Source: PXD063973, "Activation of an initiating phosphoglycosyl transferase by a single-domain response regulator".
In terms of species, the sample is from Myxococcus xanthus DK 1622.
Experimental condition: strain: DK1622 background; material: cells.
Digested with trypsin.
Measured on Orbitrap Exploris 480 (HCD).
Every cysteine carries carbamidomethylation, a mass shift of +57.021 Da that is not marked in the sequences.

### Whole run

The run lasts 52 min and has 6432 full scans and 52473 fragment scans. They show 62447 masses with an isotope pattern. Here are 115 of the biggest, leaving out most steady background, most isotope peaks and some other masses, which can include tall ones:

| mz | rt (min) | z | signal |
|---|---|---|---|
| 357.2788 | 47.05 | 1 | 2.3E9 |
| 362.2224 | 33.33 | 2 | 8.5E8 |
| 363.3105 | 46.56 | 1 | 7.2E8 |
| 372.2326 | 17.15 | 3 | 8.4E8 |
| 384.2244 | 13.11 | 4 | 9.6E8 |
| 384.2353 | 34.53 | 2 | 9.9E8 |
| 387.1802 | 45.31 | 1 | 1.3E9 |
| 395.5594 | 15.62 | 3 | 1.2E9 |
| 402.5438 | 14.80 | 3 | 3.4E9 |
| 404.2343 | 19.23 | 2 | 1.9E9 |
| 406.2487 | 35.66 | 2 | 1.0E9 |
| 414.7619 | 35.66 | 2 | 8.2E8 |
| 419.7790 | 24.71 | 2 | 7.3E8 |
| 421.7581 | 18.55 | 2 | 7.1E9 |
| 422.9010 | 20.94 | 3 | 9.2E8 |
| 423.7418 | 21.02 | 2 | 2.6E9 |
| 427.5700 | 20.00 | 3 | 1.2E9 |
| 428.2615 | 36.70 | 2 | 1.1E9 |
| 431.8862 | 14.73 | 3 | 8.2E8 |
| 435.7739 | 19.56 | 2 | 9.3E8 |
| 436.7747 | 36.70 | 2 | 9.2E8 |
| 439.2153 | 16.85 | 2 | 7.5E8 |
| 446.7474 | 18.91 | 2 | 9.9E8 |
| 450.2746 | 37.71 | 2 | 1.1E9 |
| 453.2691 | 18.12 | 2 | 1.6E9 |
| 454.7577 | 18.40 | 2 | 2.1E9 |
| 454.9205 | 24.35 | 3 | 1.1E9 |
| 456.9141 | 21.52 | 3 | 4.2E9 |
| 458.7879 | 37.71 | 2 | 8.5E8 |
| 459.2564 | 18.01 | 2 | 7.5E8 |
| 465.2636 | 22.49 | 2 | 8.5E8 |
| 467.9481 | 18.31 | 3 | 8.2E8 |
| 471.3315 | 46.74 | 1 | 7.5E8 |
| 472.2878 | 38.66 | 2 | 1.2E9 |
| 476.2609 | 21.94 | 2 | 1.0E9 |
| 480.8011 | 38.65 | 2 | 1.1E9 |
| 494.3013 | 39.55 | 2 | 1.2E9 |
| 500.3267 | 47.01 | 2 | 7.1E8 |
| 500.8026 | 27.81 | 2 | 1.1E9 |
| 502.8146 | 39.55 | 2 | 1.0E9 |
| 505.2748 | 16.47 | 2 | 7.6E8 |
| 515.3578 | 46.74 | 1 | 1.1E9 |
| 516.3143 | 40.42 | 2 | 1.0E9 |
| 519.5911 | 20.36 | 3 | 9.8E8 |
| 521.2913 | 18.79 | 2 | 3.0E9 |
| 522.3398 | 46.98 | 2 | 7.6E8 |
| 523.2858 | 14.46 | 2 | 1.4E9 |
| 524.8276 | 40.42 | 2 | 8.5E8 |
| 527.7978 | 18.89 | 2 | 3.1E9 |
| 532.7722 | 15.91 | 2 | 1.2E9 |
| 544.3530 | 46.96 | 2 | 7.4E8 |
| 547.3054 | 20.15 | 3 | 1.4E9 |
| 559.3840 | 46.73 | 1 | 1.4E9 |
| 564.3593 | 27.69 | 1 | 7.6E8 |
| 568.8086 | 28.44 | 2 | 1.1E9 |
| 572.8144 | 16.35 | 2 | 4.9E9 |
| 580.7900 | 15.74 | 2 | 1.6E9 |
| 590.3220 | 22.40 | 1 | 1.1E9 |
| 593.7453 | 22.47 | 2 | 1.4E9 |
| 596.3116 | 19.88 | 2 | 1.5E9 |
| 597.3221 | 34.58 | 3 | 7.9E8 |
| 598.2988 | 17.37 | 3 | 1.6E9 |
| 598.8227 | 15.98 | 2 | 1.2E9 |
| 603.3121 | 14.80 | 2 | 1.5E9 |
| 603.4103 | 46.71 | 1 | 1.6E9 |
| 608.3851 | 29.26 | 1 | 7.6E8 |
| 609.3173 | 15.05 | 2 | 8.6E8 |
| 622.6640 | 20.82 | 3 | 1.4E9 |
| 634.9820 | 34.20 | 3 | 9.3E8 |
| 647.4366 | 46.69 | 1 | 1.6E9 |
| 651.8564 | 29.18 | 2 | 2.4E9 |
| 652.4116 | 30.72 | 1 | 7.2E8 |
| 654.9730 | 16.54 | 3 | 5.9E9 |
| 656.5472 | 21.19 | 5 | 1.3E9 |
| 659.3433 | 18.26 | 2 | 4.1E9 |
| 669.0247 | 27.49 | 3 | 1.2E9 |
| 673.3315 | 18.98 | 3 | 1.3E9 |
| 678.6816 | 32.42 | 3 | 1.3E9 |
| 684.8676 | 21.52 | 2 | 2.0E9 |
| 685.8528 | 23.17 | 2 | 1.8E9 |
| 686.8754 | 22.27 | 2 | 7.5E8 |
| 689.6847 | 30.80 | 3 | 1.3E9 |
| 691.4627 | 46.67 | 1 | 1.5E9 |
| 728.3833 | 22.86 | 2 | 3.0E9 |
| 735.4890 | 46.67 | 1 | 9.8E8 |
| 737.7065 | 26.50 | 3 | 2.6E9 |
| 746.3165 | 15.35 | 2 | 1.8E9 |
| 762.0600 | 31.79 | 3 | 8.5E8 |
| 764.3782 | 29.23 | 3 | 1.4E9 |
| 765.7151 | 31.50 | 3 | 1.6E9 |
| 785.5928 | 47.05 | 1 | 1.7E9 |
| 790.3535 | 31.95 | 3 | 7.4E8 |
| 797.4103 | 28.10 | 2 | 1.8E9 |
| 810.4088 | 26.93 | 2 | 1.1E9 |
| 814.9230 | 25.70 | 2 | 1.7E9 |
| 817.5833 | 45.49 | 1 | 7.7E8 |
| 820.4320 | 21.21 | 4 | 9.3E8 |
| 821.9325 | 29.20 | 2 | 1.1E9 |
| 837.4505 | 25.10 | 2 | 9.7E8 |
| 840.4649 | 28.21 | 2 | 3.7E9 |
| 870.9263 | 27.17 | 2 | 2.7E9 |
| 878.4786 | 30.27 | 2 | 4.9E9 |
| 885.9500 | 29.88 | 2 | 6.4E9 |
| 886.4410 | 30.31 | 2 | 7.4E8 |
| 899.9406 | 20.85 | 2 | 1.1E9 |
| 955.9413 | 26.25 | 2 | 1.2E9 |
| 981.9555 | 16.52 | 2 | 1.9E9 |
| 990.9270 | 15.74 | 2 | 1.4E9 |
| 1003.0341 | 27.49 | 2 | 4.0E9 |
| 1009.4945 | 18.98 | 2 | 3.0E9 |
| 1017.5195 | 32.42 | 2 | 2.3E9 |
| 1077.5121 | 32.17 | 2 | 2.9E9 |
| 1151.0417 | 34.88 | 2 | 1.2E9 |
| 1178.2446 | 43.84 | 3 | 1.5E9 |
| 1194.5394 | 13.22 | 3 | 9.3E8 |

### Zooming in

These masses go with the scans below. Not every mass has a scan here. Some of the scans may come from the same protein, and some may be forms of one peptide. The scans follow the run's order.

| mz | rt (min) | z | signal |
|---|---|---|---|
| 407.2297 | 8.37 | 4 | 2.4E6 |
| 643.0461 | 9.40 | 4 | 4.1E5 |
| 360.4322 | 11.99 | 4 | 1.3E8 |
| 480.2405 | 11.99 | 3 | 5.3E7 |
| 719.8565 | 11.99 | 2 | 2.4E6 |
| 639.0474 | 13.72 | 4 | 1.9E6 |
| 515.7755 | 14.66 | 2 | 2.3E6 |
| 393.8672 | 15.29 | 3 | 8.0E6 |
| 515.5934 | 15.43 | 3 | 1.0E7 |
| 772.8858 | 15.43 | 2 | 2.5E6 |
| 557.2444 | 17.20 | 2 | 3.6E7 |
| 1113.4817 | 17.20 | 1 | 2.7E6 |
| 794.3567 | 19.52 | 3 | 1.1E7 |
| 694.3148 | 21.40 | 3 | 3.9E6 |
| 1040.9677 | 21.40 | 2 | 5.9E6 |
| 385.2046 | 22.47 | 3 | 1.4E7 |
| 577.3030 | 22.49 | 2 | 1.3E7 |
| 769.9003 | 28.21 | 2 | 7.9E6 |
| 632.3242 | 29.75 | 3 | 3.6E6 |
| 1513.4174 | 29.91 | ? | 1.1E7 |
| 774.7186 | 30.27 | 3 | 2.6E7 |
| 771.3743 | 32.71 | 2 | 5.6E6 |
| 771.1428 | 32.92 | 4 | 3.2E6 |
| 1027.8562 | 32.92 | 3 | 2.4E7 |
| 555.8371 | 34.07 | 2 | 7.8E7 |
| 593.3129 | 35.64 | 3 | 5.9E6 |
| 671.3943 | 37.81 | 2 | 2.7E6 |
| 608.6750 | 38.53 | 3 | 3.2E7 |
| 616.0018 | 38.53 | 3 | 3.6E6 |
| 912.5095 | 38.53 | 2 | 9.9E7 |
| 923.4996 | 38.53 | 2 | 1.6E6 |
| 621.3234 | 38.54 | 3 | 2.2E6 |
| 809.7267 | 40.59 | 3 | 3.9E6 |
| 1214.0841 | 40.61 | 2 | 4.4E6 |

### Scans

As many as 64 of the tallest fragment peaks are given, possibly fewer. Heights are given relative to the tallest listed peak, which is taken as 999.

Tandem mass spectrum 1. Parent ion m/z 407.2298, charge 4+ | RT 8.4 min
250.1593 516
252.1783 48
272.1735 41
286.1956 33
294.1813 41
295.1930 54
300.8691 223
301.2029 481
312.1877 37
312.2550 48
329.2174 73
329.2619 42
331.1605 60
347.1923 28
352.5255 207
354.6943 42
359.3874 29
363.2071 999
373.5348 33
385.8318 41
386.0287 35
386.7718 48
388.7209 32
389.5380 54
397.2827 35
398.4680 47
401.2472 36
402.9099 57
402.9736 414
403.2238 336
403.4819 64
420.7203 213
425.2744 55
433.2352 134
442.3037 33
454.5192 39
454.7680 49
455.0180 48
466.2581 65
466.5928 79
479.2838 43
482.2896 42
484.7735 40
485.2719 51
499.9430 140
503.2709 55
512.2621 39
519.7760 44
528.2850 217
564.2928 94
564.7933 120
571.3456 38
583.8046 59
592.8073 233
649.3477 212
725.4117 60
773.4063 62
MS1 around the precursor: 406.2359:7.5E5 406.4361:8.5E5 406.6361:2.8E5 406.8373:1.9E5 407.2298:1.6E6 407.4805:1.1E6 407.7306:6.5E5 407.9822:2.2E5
Peaks accounted for:
mz,ion
272.1735,y2
250.1593,y4^2
725.4117,y6
363.2071,y6^2
420.7203,y7^2
484.7735,y8^2
528.2850,y9^2
352.5255,y9^3
592.8073,y10^2
649.3477,y11^2
433.2352,y11^3
466.2581,y12^3
499.9430,y13^3
329.2174,b3
442.3037,b4
571.3456,b5
482.2896,y4-NH3
354.6943,y6-NH3^2
519.7760,y9-NH3^2
583.8046,y10-H2O^2
425.2744,b4-NH3
402.9736,p-NH3^4
331.1605,internal SKD
403.2238,p-NH3^4 iso1
466.5928,y12^3 iso1
What it could be:
1. KTVIESKDPEARPR, high
Source protein: DNA-directed RNA polymerase subunit beta' (rpoC, Q1D7U2)

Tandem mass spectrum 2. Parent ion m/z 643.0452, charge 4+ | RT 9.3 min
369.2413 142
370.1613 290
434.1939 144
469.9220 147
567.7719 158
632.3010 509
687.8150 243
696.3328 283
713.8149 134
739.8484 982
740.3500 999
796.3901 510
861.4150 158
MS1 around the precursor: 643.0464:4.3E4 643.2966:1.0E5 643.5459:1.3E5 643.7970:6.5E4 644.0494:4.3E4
Peaks accounted for:
mz,ion
632.3010,y11^2
696.3328,y12^2
739.8484,y13^2
796.3901,y14^2
687.8150,y12-NH3^2
740.3500,y13^2 iso1
What it could be:
1. VAQEM[Oxidation]M[Oxidation]QQISQEETTGDRDGKR, low
Source protein: DNA-directed RNA polymerase subunit beta' (rpoC, Q1D7U2), if the peptide is right

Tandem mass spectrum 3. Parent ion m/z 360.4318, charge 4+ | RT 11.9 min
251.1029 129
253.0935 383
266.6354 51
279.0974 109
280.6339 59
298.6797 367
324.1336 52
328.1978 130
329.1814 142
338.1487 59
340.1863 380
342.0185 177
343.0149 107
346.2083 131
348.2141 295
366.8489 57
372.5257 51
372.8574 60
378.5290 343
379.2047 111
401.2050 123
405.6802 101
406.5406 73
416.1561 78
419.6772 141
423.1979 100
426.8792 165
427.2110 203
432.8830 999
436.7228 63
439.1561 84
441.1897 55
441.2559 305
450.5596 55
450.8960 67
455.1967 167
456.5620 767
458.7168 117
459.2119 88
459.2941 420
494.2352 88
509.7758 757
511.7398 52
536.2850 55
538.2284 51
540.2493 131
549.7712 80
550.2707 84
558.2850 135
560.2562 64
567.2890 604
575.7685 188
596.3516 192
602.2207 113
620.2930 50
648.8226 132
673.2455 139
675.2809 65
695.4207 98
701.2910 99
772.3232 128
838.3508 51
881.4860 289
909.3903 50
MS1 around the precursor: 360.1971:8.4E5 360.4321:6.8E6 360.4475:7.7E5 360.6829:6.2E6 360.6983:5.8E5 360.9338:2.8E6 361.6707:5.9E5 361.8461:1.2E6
Peaks accounted for:
mz,ion
346.2083,y3
459.2941,y4
596.3516,y5
298.6797,y5^2
695.4207,y6
348.2141,y6^2
881.4860,y8
509.7758,y9^2
340.1863,y9^3
567.2890,y10^2
378.5290,y10^3
648.8226,y11^2
432.8830,y11^3
456.5620,y12^3
328.1978,y3-H2O
329.1814,y3-NH3
558.2850,y10-H2O^2
251.1029,internal YD-CO
253.0935,internal DH
279.0974,internal YD
416.1561,internal YDH
423.1979,internal HGEV
439.1561,internal DHGE
What it could be:
1. AAYDHGEVHLQAK, high
Source protein: DNA-directed RNA polymerase subunit beta' (rpoC, Q1D7U2)

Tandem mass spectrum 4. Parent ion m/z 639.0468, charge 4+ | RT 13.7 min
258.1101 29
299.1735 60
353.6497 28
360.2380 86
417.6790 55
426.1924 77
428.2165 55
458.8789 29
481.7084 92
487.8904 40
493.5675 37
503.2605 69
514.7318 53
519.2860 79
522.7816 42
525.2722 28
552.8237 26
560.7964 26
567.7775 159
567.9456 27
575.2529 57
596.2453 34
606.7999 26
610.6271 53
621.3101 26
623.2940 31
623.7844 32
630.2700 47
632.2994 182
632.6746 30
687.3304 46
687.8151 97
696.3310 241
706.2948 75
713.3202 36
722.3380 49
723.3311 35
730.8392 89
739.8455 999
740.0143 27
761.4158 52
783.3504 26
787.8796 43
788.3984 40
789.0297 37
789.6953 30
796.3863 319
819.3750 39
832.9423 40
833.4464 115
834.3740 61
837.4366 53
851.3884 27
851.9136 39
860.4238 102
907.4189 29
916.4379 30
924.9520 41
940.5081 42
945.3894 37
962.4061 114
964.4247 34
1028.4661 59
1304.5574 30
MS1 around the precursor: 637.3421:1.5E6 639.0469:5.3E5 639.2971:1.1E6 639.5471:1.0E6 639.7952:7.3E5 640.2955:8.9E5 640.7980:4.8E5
Peaks accounted for:
mz,ion
360.2380,y3
503.2605,y9^2
567.7775,y10^2
632.2994,y11^2
696.3310,y12^2
739.8455,y13^2
493.5675,y13^3
796.3863,y14^2
860.4238,y15^2
299.1735,b3
428.2165,b4
575.2529,b5
706.2948,b6
962.4061,b8
623.2940,y11-H2O^2
623.7844,y11-NH3^2
687.3304,y12-H2O^2
687.8151,y12-NH3^2
730.8392,y13-H2O^2
787.8796,y14-NH3^2
851.9136,y15-NH3^2
945.3894,b8-NH3
258.1101,internal QE
What it could be:
1. VAQEM[Oxidation]MQQISQEETTGDRDGKR, medium
2. VAQEMM[Oxidation]QQISQEETTGDRDGKR, very low
Source protein: DNA-directed RNA polymerase subunit beta' (rpoC, Q1D7U2)

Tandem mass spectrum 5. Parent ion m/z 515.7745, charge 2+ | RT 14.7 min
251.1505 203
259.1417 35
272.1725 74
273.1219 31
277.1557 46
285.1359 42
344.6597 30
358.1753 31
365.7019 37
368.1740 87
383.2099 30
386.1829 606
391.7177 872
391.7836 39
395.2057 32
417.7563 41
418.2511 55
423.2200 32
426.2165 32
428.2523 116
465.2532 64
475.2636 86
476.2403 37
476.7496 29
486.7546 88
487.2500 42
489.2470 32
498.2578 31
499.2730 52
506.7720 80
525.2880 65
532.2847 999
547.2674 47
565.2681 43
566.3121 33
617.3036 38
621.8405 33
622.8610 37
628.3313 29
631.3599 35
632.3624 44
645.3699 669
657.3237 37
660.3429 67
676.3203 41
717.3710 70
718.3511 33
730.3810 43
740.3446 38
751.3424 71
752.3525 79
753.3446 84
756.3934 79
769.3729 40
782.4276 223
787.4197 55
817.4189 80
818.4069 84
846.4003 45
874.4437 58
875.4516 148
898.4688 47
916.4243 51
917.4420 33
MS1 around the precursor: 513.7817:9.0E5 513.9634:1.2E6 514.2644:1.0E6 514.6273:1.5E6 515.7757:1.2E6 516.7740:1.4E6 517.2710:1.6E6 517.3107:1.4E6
Peaks accounted for:
mz,ion
475.2636,y5
532.2847,y6
645.3699,y7
782.4276,y8
391.7177,y8^2
465.2532,y9^2
386.1829,b3
259.1417,y2-NH3
368.1740,b3-H2O
506.7720,p-H2O^2
251.1505,internal HI
285.1359,internal FH
What it could be:
1. TFHIGGAATR, high
Source protein: DNA-directed RNA polymerase subunit beta' (rpoC, Q1D7U2)

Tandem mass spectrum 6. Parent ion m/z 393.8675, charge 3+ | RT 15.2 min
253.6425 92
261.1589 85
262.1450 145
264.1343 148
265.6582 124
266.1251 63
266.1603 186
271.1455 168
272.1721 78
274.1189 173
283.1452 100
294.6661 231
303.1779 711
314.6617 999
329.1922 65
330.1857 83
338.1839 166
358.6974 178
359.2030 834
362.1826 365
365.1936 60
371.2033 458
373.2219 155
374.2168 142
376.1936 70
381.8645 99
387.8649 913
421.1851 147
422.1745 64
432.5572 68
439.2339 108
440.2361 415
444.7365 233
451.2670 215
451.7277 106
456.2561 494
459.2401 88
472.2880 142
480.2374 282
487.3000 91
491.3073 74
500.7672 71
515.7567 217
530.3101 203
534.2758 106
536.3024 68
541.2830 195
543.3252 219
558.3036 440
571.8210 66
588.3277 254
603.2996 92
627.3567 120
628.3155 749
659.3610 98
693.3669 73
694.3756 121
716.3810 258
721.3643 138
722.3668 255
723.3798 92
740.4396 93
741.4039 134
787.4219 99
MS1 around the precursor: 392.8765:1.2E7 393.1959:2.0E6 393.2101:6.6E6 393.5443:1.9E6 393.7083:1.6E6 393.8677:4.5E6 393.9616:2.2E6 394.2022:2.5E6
Peaks accounted for:
mz,ion
303.1779,y3
440.2361,y4
541.2830,y5
271.1455,y5^2
628.3155,y6
314.6617,y6^2
741.4039,y7
371.2033,y7^2
444.7365,y8^2
274.1189,b2-H2O
421.1851,b3-H2O
422.1745,b3-NH3
534.2758,b4-H2O
264.1343,a2
387.8649,p-H2O^3
261.1589,internal FI
266.1251,internal HGA
What it could be:
1. QYFISTHGAR, high
Source protein: DNA-directed RNA polymerase subunit beta' (rpoC, Q1D7U2)

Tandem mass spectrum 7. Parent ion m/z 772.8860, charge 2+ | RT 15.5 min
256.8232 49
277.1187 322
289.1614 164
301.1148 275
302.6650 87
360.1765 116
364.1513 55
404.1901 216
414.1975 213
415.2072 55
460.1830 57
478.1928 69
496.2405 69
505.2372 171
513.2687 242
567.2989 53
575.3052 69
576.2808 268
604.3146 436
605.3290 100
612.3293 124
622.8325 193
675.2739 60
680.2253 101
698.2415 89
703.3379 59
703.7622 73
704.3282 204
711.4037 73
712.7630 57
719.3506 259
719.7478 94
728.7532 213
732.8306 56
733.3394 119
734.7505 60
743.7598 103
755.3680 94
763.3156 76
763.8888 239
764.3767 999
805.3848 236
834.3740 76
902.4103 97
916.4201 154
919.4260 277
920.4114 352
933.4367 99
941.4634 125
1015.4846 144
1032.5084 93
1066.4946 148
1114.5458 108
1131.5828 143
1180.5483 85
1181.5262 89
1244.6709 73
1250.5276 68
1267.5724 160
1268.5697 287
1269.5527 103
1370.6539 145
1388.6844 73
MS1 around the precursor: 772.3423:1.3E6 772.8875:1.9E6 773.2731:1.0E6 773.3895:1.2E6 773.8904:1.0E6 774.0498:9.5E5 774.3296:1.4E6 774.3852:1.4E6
Peaks accounted for:
mz,ion
604.3146,y5
719.3506,y6
834.3740,y7
933.4367,y8
1032.5084,y9
1131.5828,y10
1244.6709,y11
622.8325,y11^2
301.1148,b3
414.1975,b4
513.2687,b5
612.3293,b6
711.4037,b7
941.4634,b9
1370.6539,b13
916.4201,y8-NH3
1015.4846,y9-NH3
1114.5458,y10-NH3
496.2405,b5-NH3
763.8888,p-H2O^2
764.3767,p-NH3^2
What it could be:
1. NGEIVVVDDSGRER, high
Source protein: DNA-directed RNA polymerase subunit beta' (rpoC, Q1D7U2)

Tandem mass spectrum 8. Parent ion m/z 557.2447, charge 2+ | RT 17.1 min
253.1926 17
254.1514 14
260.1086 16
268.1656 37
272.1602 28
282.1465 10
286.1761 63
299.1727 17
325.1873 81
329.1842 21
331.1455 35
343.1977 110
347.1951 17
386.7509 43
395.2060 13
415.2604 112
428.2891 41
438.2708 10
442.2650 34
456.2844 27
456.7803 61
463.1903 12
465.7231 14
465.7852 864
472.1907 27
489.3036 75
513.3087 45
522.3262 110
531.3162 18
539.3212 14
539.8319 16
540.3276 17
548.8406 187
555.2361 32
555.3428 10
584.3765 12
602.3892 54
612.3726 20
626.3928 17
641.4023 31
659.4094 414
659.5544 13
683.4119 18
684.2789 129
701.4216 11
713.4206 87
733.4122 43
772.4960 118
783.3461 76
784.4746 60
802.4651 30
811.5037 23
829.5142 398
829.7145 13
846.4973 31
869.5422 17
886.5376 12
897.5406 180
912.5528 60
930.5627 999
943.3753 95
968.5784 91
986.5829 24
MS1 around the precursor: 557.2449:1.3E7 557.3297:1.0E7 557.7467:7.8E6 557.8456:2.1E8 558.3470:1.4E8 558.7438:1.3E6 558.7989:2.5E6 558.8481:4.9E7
Peaks accounted for:
mz,ion
395.2060,y3
555.2361,y4
684.2789,y5
783.3461,y6
943.3753,y7
472.1907,y7^2
331.1455,b3
463.1903,y7-H2O^2
What it could be:
1. GICVECYGR, fairly high
Source protein: DNA-directed RNA polymerase subunit beta' (rpoC, Q1D7U2)

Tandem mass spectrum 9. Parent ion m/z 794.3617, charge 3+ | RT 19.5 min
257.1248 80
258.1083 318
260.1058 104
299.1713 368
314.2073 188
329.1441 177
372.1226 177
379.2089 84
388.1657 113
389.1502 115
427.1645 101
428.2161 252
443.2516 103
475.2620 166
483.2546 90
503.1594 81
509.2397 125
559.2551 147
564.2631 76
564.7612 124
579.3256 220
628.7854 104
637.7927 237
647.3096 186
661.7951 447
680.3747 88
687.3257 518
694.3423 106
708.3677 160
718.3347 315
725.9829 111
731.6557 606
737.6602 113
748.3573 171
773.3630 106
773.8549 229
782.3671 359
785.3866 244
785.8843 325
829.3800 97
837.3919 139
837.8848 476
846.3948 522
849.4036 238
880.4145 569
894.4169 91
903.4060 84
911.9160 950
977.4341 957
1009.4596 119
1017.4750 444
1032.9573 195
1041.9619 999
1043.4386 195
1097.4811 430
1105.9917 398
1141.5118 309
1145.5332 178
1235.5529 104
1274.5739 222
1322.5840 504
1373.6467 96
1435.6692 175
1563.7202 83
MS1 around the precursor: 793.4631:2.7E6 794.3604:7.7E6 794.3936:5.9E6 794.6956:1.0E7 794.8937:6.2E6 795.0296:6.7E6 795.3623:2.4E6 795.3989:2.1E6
Peaks accounted for:
mz,ion
475.2620,y4
647.3096,y6
748.3573,y7
849.4036,y8
1235.5529,y11
1322.5840,y12
661.7951,y12^2
1435.6692,y13
718.3347,y13^2
1563.7202,y14
782.3671,y14^2
846.3948,y15^2
911.9160,y16^2
977.4341,y17^2
1041.9619,y18^2
1105.9917,y19^2
737.6602,y19^3
1141.5118,y20^2
299.1713,b3
428.2161,b4
559.2551,b5
1274.5739,b11
773.3630,y14-H2O^2
773.8549,y14-NH3^2
837.3919,y15-H2O^2
837.8848,y15-NH3^2
903.4060,y16-NH3^2
1032.9573,y18-H2O^2
1097.4811,y19-NH3^2
257.1248,internal QQ
258.1083,internal QE
260.1058,internal MQ
329.1441,internal AQE
388.1657,internal MQQ
389.1502,internal QEM
What it could be:
1. VAQEMMQQISQEETTGDRDGK, high
Source protein: DNA-directed RNA polymerase subunit beta' (rpoC, Q1D7U2)
Looks chimeric with: TLVEQHGEDSLGFR, charge 2, m/z 794.39; its peaks: b3 314.2073, y3 379.2089, b4 443.2516, y5 579.3256, b6 708.3677, y8 880.4145, b9 1009.4596, y9 1017.4750, y10 1145.5332, y12 1373.6467

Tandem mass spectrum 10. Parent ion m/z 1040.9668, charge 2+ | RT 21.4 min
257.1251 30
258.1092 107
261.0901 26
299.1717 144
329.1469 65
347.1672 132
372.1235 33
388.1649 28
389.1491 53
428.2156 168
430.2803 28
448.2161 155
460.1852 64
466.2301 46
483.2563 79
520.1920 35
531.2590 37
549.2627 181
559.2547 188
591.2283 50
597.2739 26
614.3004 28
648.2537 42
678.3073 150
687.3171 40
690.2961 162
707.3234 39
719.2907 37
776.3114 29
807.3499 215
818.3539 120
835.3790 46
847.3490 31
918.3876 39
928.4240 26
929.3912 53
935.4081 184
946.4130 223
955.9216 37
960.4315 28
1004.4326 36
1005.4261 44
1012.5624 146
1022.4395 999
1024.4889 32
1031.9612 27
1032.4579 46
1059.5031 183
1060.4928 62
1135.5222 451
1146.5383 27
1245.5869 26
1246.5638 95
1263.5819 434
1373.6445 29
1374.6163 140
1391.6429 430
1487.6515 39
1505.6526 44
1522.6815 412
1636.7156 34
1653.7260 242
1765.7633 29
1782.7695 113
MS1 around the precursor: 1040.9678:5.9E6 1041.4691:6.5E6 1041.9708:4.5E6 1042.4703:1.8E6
Against scan 9, this peptide measures about 300.14 Da lighter. Shared peaks include that scan's b3, b4 and b5. Moved by the same mass: scan 9's y6 to 347.1672 (y3 here), y7 to 448.2161 (y4 here), y8 to 549.2627 (y5 here), y11 to 935.4081 (y8 here), y12 to 1022.4395 (y9 here).
Peaks accounted for:
mz,ion
347.1672,y3
448.2161,y4
549.2627,y5
678.3073,y6
807.3499,y7
935.4081,y8
1022.4395,y9
1135.5222,y10
1263.5819,y11
1391.6429,y12
1522.6815,y13
1653.7260,y14
1782.7695,y15
955.9216,y16^2
299.1717,b3
428.2156,b4
559.2547,b5
690.2961,b6
818.3539,b7
946.4130,b8
1059.5031,b9
1146.5383,b10
918.3876,y8-NH3
1004.4326,y9-H2O
1246.5638,y11-NH3
1374.6163,y12-NH3
687.3171,y12-H2O^2
1505.6526,y13-NH3
929.3912,b8-NH3
531.2590,a5
1031.9612,p-H2O^2
1032.4579,p-NH3^2
257.1251,internal QQ
258.1092,internal QE
261.0901,internal EM
329.1469,internal AQE
388.1649,internal MQQ
389.1491,internal QEM
460.1852,internal AQEM
520.1920,internal QEMM
What it could be:
1. VAQEMMQQISQEETTGDR, high
Source protein: DNA-directed RNA polymerase subunit beta' (rpoC, Q1D7U2)

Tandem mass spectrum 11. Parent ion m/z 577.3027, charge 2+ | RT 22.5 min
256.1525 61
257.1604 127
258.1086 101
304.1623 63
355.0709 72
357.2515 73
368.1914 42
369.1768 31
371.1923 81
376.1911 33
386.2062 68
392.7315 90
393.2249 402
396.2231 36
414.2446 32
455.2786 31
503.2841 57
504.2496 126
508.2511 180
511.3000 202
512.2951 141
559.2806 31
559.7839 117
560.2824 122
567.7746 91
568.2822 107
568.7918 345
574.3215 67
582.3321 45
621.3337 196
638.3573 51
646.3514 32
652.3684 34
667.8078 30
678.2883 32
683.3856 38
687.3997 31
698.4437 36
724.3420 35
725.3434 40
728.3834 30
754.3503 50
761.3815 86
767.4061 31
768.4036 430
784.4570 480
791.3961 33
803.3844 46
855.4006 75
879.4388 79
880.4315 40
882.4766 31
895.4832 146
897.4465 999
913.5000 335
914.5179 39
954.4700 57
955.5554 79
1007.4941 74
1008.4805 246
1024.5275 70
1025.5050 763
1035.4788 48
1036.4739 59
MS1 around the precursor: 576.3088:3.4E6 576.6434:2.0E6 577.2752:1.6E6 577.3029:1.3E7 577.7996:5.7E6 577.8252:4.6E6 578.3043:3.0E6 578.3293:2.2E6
Peaks accounted for:
mz,ion
393.2249,y3
508.2511,y4
621.3337,y5
768.4036,y6
897.4465,y7
1025.5050,y8
257.1604,b2
386.2062,b3
646.3514,b5
761.3815,b6
879.4388,y7-H2O
1007.4941,y8-H2O
1008.4805,y8-NH3
504.2496,y8-H2O^2
368.1914,b3-H2O
369.1768,b3-NH3
568.7918,p-NH3^2
258.1086,internal QE
What it could be:
1. KQEFLDFAR, high
Source protein: DNA-directed RNA polymerase subunit beta' (rpoC, Q1D7U2)
Looks chimeric with: LQEPLANLEK, charge 2, m/z 577.83; its peaks: b3 371.1923, y4 503.2841, y5 574.3215, b6 652.3684, y6 687.3997, y7 784.4570, y8 913.5000

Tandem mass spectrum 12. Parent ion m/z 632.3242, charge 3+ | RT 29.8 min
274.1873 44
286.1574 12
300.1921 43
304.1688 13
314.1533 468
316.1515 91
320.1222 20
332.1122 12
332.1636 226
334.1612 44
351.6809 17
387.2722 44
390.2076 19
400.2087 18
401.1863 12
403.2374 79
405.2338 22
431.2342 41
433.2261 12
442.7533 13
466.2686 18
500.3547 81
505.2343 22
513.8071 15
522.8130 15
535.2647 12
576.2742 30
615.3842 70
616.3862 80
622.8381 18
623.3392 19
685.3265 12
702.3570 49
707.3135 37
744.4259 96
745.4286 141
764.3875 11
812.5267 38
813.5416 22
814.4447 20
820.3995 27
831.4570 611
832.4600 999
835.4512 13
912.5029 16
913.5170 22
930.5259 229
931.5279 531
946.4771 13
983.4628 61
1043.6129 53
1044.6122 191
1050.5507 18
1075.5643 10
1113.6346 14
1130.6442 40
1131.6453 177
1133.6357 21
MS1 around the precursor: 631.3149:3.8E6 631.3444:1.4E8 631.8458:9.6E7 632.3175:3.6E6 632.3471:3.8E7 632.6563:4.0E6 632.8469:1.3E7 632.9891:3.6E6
Peaks accounted for:
mz,ion
390.2076,y4
505.2343,y5
576.2742,y6
707.3135,y7
820.3995,y8
983.4628,y9
702.3570,b6
351.6809,b6^2
400.2087,b7^2
912.5029,b8
1075.5643,b9
685.3265,b6-NH3
What it could be:
1. KQPSFNPIYIMADSGAR, fairly high
Source protein: DNA-directed RNA polymerase subunit beta' (rpoC, Q1D7U2)

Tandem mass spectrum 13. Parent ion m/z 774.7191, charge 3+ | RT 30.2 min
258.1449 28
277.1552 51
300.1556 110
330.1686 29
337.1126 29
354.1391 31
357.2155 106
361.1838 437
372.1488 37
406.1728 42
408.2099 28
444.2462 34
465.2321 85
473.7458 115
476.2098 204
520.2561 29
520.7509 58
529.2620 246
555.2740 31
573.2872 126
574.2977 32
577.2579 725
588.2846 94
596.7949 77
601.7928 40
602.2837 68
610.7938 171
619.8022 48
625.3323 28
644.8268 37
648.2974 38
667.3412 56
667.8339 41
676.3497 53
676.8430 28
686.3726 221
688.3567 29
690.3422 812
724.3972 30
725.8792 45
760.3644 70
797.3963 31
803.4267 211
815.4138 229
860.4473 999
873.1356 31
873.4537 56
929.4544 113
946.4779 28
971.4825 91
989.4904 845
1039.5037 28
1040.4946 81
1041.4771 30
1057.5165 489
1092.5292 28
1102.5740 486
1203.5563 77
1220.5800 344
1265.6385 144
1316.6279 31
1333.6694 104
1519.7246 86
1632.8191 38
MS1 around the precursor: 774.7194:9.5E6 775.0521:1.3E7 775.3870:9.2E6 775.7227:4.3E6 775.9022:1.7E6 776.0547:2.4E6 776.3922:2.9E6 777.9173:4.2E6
Peaks accounted for:
mz,ion
361.1838,y3
476.2098,y4
577.2579,y5
690.3422,y6
803.4267,y7
860.4473,y8
989.4904,y9
1102.5740,y10
1265.6385,y11
258.1449,b2
357.2155,b3
444.2462,b4
573.2872,b5
686.3726,b6
815.4138,b7
408.2099,b7^2
929.4544,b8
465.2321,b8^2
1057.5165,b9
529.2620,b9^2
1220.5800,b10
610.7938,b10^2
1333.6694,b11
667.3412,b11^2
1519.7246,b13
760.3644,b13^2
1632.8191,b14
873.4537,b15^2
971.4825,y9-H2O
555.2740,b5-H2O
1039.5037,b9-H2O
1040.4946,b9-NH3
520.2561,b9-H2O^2
520.7509,b9-NH3^2
1203.5563,b10-NH3
601.7928,b10-H2O^2
602.2837,b10-NH3^2
1316.6279,b11-NH3
277.1552,internal YL
300.1556,internal LEG
330.1686,internal SEI
354.1391,internal ENQ-H2O
372.1488,internal ENQ
406.1728,internal NQY
What it could be:
1. KEVSEIENQYLEGLITDGER, high
Source protein: DNA-directed RNA polymerase subunit beta' (rpoC, Q1D7U2)

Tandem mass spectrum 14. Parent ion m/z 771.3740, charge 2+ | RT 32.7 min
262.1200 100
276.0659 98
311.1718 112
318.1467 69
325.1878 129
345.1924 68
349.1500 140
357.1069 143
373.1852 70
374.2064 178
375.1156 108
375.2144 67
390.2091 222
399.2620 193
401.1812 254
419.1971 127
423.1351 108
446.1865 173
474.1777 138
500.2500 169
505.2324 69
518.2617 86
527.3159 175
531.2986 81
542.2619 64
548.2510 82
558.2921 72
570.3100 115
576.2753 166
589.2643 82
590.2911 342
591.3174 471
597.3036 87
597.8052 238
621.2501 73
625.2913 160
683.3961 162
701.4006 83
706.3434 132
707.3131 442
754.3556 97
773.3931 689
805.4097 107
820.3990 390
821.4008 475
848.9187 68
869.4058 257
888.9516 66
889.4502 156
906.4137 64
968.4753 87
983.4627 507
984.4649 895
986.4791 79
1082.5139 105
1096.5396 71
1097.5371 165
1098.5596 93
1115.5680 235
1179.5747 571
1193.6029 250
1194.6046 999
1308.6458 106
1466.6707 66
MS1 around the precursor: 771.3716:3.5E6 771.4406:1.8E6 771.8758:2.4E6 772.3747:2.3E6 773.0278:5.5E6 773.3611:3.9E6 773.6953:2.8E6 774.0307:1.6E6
Compared with scan 12, this peptide measures about 353.22 Da lighter. Shared peaks include that scan's y4, y5, y6, y7, y8 and y9.
Peaks accounted for:
mz,ion
390.2091,y4
505.2324,y5
576.2753,y6
707.3131,y7
820.3990,y8
983.4627,y9
1096.5396,y10
1193.6029,y11
597.3036,y11^2
349.1500,b3
373.1852,y4-NH3
542.2619,b5-NH3
What it could be:
1. SFNPIYIMADSGAR, high
Source protein: DNA-directed RNA polymerase subunit beta' (rpoC, Q1D7U2)

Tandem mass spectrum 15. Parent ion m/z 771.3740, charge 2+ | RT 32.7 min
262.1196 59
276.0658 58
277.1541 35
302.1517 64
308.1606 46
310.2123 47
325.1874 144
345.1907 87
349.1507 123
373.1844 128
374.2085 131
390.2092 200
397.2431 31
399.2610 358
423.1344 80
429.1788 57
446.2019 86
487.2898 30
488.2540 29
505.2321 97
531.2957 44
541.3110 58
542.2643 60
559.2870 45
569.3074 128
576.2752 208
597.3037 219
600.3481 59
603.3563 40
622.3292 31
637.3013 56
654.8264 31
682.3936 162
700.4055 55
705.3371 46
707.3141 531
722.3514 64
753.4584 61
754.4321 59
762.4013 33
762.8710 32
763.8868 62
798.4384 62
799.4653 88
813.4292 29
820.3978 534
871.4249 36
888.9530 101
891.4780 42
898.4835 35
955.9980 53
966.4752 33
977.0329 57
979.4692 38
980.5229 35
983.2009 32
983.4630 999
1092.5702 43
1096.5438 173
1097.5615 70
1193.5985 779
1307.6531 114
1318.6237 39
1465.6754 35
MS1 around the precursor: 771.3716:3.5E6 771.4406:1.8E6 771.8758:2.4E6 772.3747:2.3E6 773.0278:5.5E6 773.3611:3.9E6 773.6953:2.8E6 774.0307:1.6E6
Same precursor as scan 14 and at about the same time. Shared peaks include scan 14's y5, y6, y7, y8, y9, y10, y11 and y11^2.
Peaks accounted for:
mz,ion
390.2092,y4
505.2321,y5
576.2752,y6
707.3141,y7
820.3978,y8
983.4630,y9
1096.5438,y10
1193.5985,y11
597.3037,y11^2
1307.6531,y12
349.1507,b3
446.2019,b4
559.2870,b5
722.3514,b6
966.4752,b8
373.1844,y4-NH3
429.1788,b4-NH3
542.2643,b5-NH3
531.2957,a5
262.1196,internal FN
277.1541,internal IY
325.1874,internal NPI
374.2085,internal PIY
487.2898,internal PIYI
488.2540,internal NPIY
What it could be:
1. SFNPIYIMADSGAR, high
Source protein: DNA-directed RNA polymerase subunit beta' (rpoC, Q1D7U2)

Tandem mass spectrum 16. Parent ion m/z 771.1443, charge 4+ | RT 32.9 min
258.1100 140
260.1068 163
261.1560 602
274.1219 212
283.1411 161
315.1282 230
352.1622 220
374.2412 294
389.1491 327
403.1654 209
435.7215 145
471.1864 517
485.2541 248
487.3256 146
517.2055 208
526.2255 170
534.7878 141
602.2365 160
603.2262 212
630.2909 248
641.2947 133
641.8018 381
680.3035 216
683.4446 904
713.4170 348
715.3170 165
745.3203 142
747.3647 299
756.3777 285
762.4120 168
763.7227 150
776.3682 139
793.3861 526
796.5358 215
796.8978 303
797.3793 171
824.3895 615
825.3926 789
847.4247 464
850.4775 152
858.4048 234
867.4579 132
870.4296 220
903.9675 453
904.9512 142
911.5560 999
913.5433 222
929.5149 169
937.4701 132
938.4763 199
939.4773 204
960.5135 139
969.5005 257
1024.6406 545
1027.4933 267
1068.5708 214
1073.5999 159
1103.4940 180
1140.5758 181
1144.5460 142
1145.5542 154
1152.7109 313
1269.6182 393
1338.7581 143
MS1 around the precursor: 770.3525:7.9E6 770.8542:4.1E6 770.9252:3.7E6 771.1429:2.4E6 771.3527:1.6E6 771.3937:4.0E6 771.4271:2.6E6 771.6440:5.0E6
Peaks accounted for:
mz,ion
713.4170,y7
850.4775,y8
747.3647,y14^2
796.8978,y15^2
847.4247,y16^2
903.9675,y17^2
960.5135,y18^2
763.7227,y22^3
283.1411,b3
680.3035,b6
793.3861,b7
352.1622,b4-H2O
776.3682,b7-NH3
1144.5460,b11-H2O
1145.5542,b11-H2O iso1
What it could be:
1. NPASYFLPQGSIITVNDGDEIHPGEVIAK, fairly high
Source protein: DNA-directed RNA polymerase subunit beta' (rpoC, Q1D7U2)
Looks chimeric with: MAGEQIDIPVIIGGK, charge 2, m/z 770.93; its peaks: b3 260.1068, y3 261.1560, y4 374.2412, b4 389.1491, y5 487.3256, b5 517.2055, b6 630.2909, y7 683.4446, b7 745.3203, b8 858.4048, y9 911.5560, y10 1024.6406, y13 1338.7581

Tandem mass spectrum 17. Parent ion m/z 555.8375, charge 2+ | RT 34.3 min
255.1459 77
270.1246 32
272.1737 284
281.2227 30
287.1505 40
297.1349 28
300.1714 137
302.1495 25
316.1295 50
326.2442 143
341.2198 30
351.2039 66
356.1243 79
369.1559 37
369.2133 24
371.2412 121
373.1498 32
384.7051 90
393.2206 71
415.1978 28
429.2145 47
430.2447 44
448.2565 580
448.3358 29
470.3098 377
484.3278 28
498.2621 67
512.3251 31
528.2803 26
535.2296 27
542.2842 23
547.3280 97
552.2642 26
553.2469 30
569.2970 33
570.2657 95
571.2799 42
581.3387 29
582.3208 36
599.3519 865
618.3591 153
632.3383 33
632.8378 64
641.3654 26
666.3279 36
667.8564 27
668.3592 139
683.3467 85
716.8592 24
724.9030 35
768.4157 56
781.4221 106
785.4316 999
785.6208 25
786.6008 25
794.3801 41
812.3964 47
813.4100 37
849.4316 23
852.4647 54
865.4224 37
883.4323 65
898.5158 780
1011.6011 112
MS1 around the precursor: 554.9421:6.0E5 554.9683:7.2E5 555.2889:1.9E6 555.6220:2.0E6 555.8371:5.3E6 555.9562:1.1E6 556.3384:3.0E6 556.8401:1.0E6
Peaks accounted for:
mz,ion
272.1737,y2
371.2412,y3
470.3098,y4
599.3519,y5
785.4316,y6
393.2206,y6^2
898.5158,y7
1011.6011,y8
326.2442,b3
512.3251,b4
641.3654,b5
255.1459,y2-NH3
581.3387,y5-H2O
582.3208,y5-NH3
384.7051,y6-NH3^2
484.3278,a4
547.3280,p-NH3^2
300.1714,internal LW
316.1295,internal WE
415.1978,internal WEV
429.2145,internal LWE
528.2803,internal LWEV
What it could be:
1. VLLWEVVPR, high
Source protein: DNA-directed RNA polymerase subunit beta' (rpoC, Q1D7U2)

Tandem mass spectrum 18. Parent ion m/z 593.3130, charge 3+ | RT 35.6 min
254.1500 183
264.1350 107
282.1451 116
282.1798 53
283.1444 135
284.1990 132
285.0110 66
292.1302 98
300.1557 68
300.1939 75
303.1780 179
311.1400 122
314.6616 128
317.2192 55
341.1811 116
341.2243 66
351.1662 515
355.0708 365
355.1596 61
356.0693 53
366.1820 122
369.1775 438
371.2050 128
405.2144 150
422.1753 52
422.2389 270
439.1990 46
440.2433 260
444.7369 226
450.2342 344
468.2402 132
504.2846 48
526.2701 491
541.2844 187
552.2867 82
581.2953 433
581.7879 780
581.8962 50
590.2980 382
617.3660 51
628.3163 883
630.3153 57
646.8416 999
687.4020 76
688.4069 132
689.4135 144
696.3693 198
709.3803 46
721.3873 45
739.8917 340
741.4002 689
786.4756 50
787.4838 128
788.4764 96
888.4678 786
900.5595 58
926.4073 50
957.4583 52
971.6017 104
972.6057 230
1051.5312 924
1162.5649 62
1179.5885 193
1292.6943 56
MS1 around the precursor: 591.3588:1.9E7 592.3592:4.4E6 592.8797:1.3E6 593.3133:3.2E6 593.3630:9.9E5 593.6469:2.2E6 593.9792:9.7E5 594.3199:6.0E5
Relative to scan 6, this peptide measures about 598.34 Da heavier. The peaks in common include that scan's y3, y5, y6, y6^2, y7, y7^2 and y8^2.
Peaks accounted for:
mz,ion
303.1780,y3
541.2844,y5
628.3163,y6
314.6616,y6^2
741.4002,y7
371.2050,y7^2
888.4678,y8
444.7369,y8^2
1051.5312,y9
526.2701,y9^2
1179.5885,y10
590.2980,y10^2
646.8416,y11^2
696.3693,y12^2
739.8917,y13^2
300.1557,b3
1162.5649,y10-NH3
581.2953,y10-H2O^2
581.7879,y10-NH3^2
282.1451,b3-H2O
369.1775,b4-H2O
468.2402,b5-H2O
264.1350,internal QY-CO
282.1798,internal LSV-H2O
283.1444,internal YF-CO
292.1302,internal QY
300.1939,internal LSV
311.1400,internal YF
405.2144,internal LQY
439.1990,internal QYF
504.2846,internal VLQY
What it could be:
1. EGLSVLQYFISTHGAR, high
Source protein: DNA-directed RNA polymerase subunit beta' (rpoC, Q1D7U2)

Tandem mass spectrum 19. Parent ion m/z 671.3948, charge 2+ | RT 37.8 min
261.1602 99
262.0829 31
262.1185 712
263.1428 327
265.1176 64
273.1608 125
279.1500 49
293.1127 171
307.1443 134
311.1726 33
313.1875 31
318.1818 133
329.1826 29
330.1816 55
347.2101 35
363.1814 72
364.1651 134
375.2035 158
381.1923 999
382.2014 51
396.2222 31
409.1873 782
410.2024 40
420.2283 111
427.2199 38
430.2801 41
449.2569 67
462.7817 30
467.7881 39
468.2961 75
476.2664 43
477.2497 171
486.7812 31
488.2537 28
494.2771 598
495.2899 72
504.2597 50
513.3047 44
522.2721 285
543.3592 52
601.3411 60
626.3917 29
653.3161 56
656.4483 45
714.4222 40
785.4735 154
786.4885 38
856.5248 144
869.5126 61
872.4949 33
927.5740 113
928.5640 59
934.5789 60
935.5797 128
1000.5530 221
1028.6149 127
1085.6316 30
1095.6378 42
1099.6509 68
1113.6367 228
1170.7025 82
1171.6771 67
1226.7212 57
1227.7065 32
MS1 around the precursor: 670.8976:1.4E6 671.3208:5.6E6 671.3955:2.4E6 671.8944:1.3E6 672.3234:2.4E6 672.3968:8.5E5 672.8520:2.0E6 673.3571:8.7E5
Peaks accounted for:
mz,ion
329.1826,b4
513.3047,b6
626.3917,b7
869.5126,b9
1000.5530,b10
1113.6367,b11
1226.7212,b12
311.1726,b4-H2O
495.2899,b6-H2O
What it could be:
1. AGISIALKDMIIP, fairly high
Source protein: DNA-directed RNA polymerase subunit beta' (rpoC, Q1D7U2)

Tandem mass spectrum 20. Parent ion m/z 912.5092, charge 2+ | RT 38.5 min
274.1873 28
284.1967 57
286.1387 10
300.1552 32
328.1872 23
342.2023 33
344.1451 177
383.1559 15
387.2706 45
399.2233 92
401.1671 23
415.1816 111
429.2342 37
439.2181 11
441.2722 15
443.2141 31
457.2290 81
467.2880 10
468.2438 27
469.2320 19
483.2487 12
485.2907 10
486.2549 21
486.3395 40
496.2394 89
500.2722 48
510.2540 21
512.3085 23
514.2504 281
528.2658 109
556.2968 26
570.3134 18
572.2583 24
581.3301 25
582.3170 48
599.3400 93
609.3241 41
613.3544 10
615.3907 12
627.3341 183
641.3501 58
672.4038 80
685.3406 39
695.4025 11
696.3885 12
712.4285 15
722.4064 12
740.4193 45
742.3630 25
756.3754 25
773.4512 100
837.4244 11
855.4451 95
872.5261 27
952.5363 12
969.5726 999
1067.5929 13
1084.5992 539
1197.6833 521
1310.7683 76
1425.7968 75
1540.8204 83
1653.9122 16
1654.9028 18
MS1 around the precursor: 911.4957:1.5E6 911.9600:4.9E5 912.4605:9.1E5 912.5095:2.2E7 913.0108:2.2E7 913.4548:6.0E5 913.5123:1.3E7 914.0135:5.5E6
Peaks accounted for:
mz,ion
274.1873,y2
387.2706,y3
486.3395,y4
672.4038,y6
773.4512,y7
872.5261,y8
969.5726,y9
485.2907,y9^2
1084.5992,y10
1197.6833,y11
599.3400,y11^2
1310.7683,y12
1425.7968,y13
1540.8204,y14
1653.9122,y15
284.1967,b3
399.2233,b4
514.2504,b5
627.3341,b6
740.4193,b7
855.4451,b8
496.2394,b5-H2O
609.3241,b6-H2O
722.4064,b7-H2O
486.2549,a5
712.4285,a7
286.1387,internal GEV
300.1552,internal ALD
342.2023,internal DIL
344.1451,internal LDD
415.1816,internal ALDD
441.2722,internal EVLV
457.2290,internal LDDI
1654.9028,y15 iso1
What it could be:
1. VALDDILDPVTGEVLVR, high
Source protein: DNA-directed RNA polymerase subunit beta' (rpoC, Q1D7U2)

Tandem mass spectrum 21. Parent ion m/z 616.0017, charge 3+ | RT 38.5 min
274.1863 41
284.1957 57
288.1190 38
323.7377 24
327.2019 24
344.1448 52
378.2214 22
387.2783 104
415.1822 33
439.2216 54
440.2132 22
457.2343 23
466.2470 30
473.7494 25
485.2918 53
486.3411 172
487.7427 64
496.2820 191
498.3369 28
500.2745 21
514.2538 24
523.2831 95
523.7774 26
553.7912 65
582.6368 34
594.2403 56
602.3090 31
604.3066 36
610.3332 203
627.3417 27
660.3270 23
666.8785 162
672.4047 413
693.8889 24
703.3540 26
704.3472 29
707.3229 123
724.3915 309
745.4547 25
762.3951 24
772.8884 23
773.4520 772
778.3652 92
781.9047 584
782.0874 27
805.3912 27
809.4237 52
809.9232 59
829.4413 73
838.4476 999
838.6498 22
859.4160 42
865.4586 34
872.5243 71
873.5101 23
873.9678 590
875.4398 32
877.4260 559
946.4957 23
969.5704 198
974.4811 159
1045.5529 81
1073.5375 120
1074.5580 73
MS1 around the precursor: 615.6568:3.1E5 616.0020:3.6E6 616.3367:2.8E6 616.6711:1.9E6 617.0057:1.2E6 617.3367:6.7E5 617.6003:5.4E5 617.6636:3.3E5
Against scan 20, the neutral mass is about 21.98 Da heavier. The peaks in common include that scan's y2, y3, y4, y6, y7, y8, y9 and y9^2. Moved by the same mass, divided by the ion's charge: that scan's b8 to 877.4260, y11^2 to 610.3332.
Peaks accounted for:
mz,ion
274.1863,y2
387.2783,y3
486.3411,y4
672.4047,y6
773.4520,y7
872.5243,y8
969.5704,y9
485.2918,y9^2
553.7912,y10^2
610.3332,y11^2
666.8785,y12^2
724.3915,y13^2
781.9047,y14^2
838.4476,y15^2
873.9678,y16^2
284.1957,b3
514.2538,b5
627.3417,b6
877.4260,b8
974.4811,b9
1073.5375,b10
378.2214,y7-H2O^2
772.8884,y14-H2O^2
829.4413,y15-H2O^2
865.4586,y16-NH3^2
859.4160,b8-H2O
1045.5529,a10
288.1190,internal TGE
344.1448,internal LDD
415.1822,internal ALDD
What it could be:
1. VALDDILDPVTGEVLVR and a sodium ion in place of a proton (+21.982 Da), position not fixed by the fragments, fairly high
Source protein: DNA-directed RNA polymerase subunit beta' (rpoC, Q1D7U2)

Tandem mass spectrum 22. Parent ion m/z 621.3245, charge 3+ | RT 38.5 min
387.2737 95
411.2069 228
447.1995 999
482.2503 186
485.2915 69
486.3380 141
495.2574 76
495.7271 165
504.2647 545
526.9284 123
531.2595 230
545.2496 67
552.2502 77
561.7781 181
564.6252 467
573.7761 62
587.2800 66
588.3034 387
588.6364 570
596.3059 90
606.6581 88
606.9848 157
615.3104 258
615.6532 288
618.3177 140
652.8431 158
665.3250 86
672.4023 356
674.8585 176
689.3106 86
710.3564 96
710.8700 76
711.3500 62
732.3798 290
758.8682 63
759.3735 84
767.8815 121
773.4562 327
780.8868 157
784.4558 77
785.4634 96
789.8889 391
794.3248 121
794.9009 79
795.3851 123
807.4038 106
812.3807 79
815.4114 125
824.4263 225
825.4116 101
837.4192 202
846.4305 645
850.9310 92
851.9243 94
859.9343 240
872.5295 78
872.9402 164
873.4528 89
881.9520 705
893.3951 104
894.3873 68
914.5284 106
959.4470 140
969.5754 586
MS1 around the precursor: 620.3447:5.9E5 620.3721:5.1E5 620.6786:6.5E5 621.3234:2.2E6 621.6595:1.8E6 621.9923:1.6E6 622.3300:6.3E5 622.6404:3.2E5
Relative to scan 20, the neutral mass is about 37.95 Da heavier. Recurring here: scan 20's y3, y4, y6, y7, y8, y9 and y9^2. Moved by the same mass, divided by the ion's charge: that scan's b8 to 893.3951, y11^2 to 618.3177.
Peaks accounted for:
mz,ion
387.2737,y3
486.3380,y4
672.4023,y6
773.4562,y7
872.5295,y8
969.5754,y9
485.2915,y9^2
561.7781,y10^2
618.3177,y11^2
674.8585,y12^2
732.3798,y13^2
789.8889,y14^2
526.9284,y14^3
846.4305,y15^2
564.6252,y15^3
881.9520,y16^2
588.3034,y16^3
893.3951,b8
780.8868,y14-H2O^2
837.4192,y15-H2O^2
872.9402,y16-H2O^2
615.3104,p-H2O^3
615.6532,p-NH3^3
588.6364,y16^3 iso1
What it could be:
1. VALDDILDPVTGEVLVR with a calcium ion in place of two protons (+37.947 Da) (unlocalised), fairly high
Source protein: DNA-directed RNA polymerase subunit beta' (rpoC, Q1D7U2)

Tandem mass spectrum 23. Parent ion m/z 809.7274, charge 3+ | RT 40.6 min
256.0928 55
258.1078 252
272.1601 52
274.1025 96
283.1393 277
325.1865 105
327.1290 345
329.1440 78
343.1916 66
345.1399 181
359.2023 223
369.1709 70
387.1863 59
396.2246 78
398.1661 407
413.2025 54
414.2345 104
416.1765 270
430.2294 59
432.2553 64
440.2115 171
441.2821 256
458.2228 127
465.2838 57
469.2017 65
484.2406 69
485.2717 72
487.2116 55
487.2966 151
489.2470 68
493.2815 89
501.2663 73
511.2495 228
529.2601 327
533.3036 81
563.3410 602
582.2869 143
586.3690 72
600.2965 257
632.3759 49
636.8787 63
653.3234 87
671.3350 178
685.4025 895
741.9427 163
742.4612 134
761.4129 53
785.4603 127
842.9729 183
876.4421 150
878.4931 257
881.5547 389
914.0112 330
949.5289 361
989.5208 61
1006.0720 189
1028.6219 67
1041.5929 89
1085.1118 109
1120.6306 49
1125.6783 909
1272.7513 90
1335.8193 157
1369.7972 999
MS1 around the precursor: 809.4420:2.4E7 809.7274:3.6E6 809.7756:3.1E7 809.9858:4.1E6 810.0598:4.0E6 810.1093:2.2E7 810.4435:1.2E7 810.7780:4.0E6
Peaks accounted for:
mz,ion
432.2553,y4
533.3036,y5
632.3759,y6
761.4129,y7
876.4421,y8
989.5208,y9
What it could be:
1. YEDIIEGVTMSEALDEVTGLSR, fairly high
Source protein: DNA-directed RNA polymerase subunit beta' (rpoC, Q1D7U2)
Looks chimeric with: DAASALAAADSLPFPFPVVVKPSR, charge 3, m/z 809.44; its peaks: b3 258.1078, b4 345.1399, y3 359.2023, b5 416.1765, y4 487.2966, b6 529.2601, y5 586.3690, b7 600.2965, b8 671.3350, y8 881.5547, y9 1028.6219, y10 1125.6783, y11 1272.7513, y12 1369.7972

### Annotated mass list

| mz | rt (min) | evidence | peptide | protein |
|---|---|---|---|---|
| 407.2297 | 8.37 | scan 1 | KTVIESKDPEARPR | rpoC |
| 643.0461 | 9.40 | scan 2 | VAQEM[Oxidation]M[Oxidation]QQISQEETTGDRDGKR (uncertain) | rpoC, if the peptide is right |
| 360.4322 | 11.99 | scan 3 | AAYDHGEVHLQAK | rpoC |
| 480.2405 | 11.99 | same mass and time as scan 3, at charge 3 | AAYDHGEVHLQAK | rpoC |
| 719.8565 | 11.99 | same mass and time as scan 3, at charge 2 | AAYDHGEVHLQAK | rpoC |
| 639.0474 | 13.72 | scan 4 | VAQEM[Oxidation]MQQISQEETTGDRDGKR (site uncertain) | rpoC |
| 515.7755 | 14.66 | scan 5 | TFHIGGAATR | rpoC |
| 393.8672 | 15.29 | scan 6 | QYFISTHGAR | rpoC |
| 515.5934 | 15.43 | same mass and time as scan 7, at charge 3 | NGEIVVVDDSGRER | rpoC |
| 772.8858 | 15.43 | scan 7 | NGEIVVVDDSGRER | rpoC |
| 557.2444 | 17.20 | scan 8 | GICVECYGR | rpoC |
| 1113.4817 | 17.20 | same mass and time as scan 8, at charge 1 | GICVECYGR | rpoC |
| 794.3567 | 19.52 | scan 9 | VAQEMMQQISQEETTGDRDGK | rpoC |
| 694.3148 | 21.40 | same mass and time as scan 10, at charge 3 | VAQEMMQQISQEETTGDR | rpoC |
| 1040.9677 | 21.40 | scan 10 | VAQEMMQQISQEETTGDR | rpoC |
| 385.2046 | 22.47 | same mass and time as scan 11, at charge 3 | KQEFLDFAR | rpoC |
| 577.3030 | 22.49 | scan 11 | KQEFLDFAR | rpoC |
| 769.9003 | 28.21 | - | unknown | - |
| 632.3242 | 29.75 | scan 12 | KQPSFNPIYIMADSGAR | rpoC |
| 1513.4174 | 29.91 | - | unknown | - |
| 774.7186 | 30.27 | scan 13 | KEVSEIENQYLEGLITDGER | rpoC |
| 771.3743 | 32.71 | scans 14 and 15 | SFNPIYIMADSGAR | rpoC |
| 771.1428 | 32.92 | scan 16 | NPASYFLPQGSIITVNDGDEIHPGEVIAK | rpoC |
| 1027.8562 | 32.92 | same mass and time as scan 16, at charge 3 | NPASYFLPQGSIITVNDGDEIHPGEVIAK | rpoC |
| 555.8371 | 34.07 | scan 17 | VLLWEVVPR | rpoC |
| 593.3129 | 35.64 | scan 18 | EGLSVLQYFISTHGAR | rpoC |
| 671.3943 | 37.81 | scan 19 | AGISIALKDMIIP | rpoC |
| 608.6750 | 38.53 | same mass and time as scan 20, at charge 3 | VALDDILDPVTGEVLVR | rpoC |
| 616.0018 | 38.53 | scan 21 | VALDDILDPVTGEVLVR with a sodium ion in place of a proton (+21.982 Da); the site is not settled | rpoC |
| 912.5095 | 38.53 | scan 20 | VALDDILDPVTGEVLVR | rpoC |
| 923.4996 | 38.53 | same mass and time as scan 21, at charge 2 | VALDDILDPVTGEVLVR, carrying a sodium ion in place of a proton (+21.982 Da) at an undetermined site | rpoC |
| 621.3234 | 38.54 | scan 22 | VALDDILDPVTGEVLVR and a calcium ion in place of two protons (+37.947 Da), position not fixed by the fragments | rpoC |
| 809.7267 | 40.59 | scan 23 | YEDIIEGVTMSEALDEVTGLSR | rpoC |
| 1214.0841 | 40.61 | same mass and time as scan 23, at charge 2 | YEDIIEGVTMSEALDEVTGLSR | rpoC |

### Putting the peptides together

- Scans 1, 3, 4, 5, 6, 7, 8, 9, 10, 11, 12, 13, 14, 15, 16, 17, 18, 19, 20, 21, 22 and 23: 19 peptides of DNA-directed RNA polymerase subunit beta' (rpoC, Q1D7U2). These scans cover residues 536-548, 565-573, 623-635, 638-666, 681-702, 706-722, 756-771, 834-850, 884-892, 925-934, 970-983, 1028-1063 and 1081-1109 of its 1403 residues. Scan 2 may belong here too.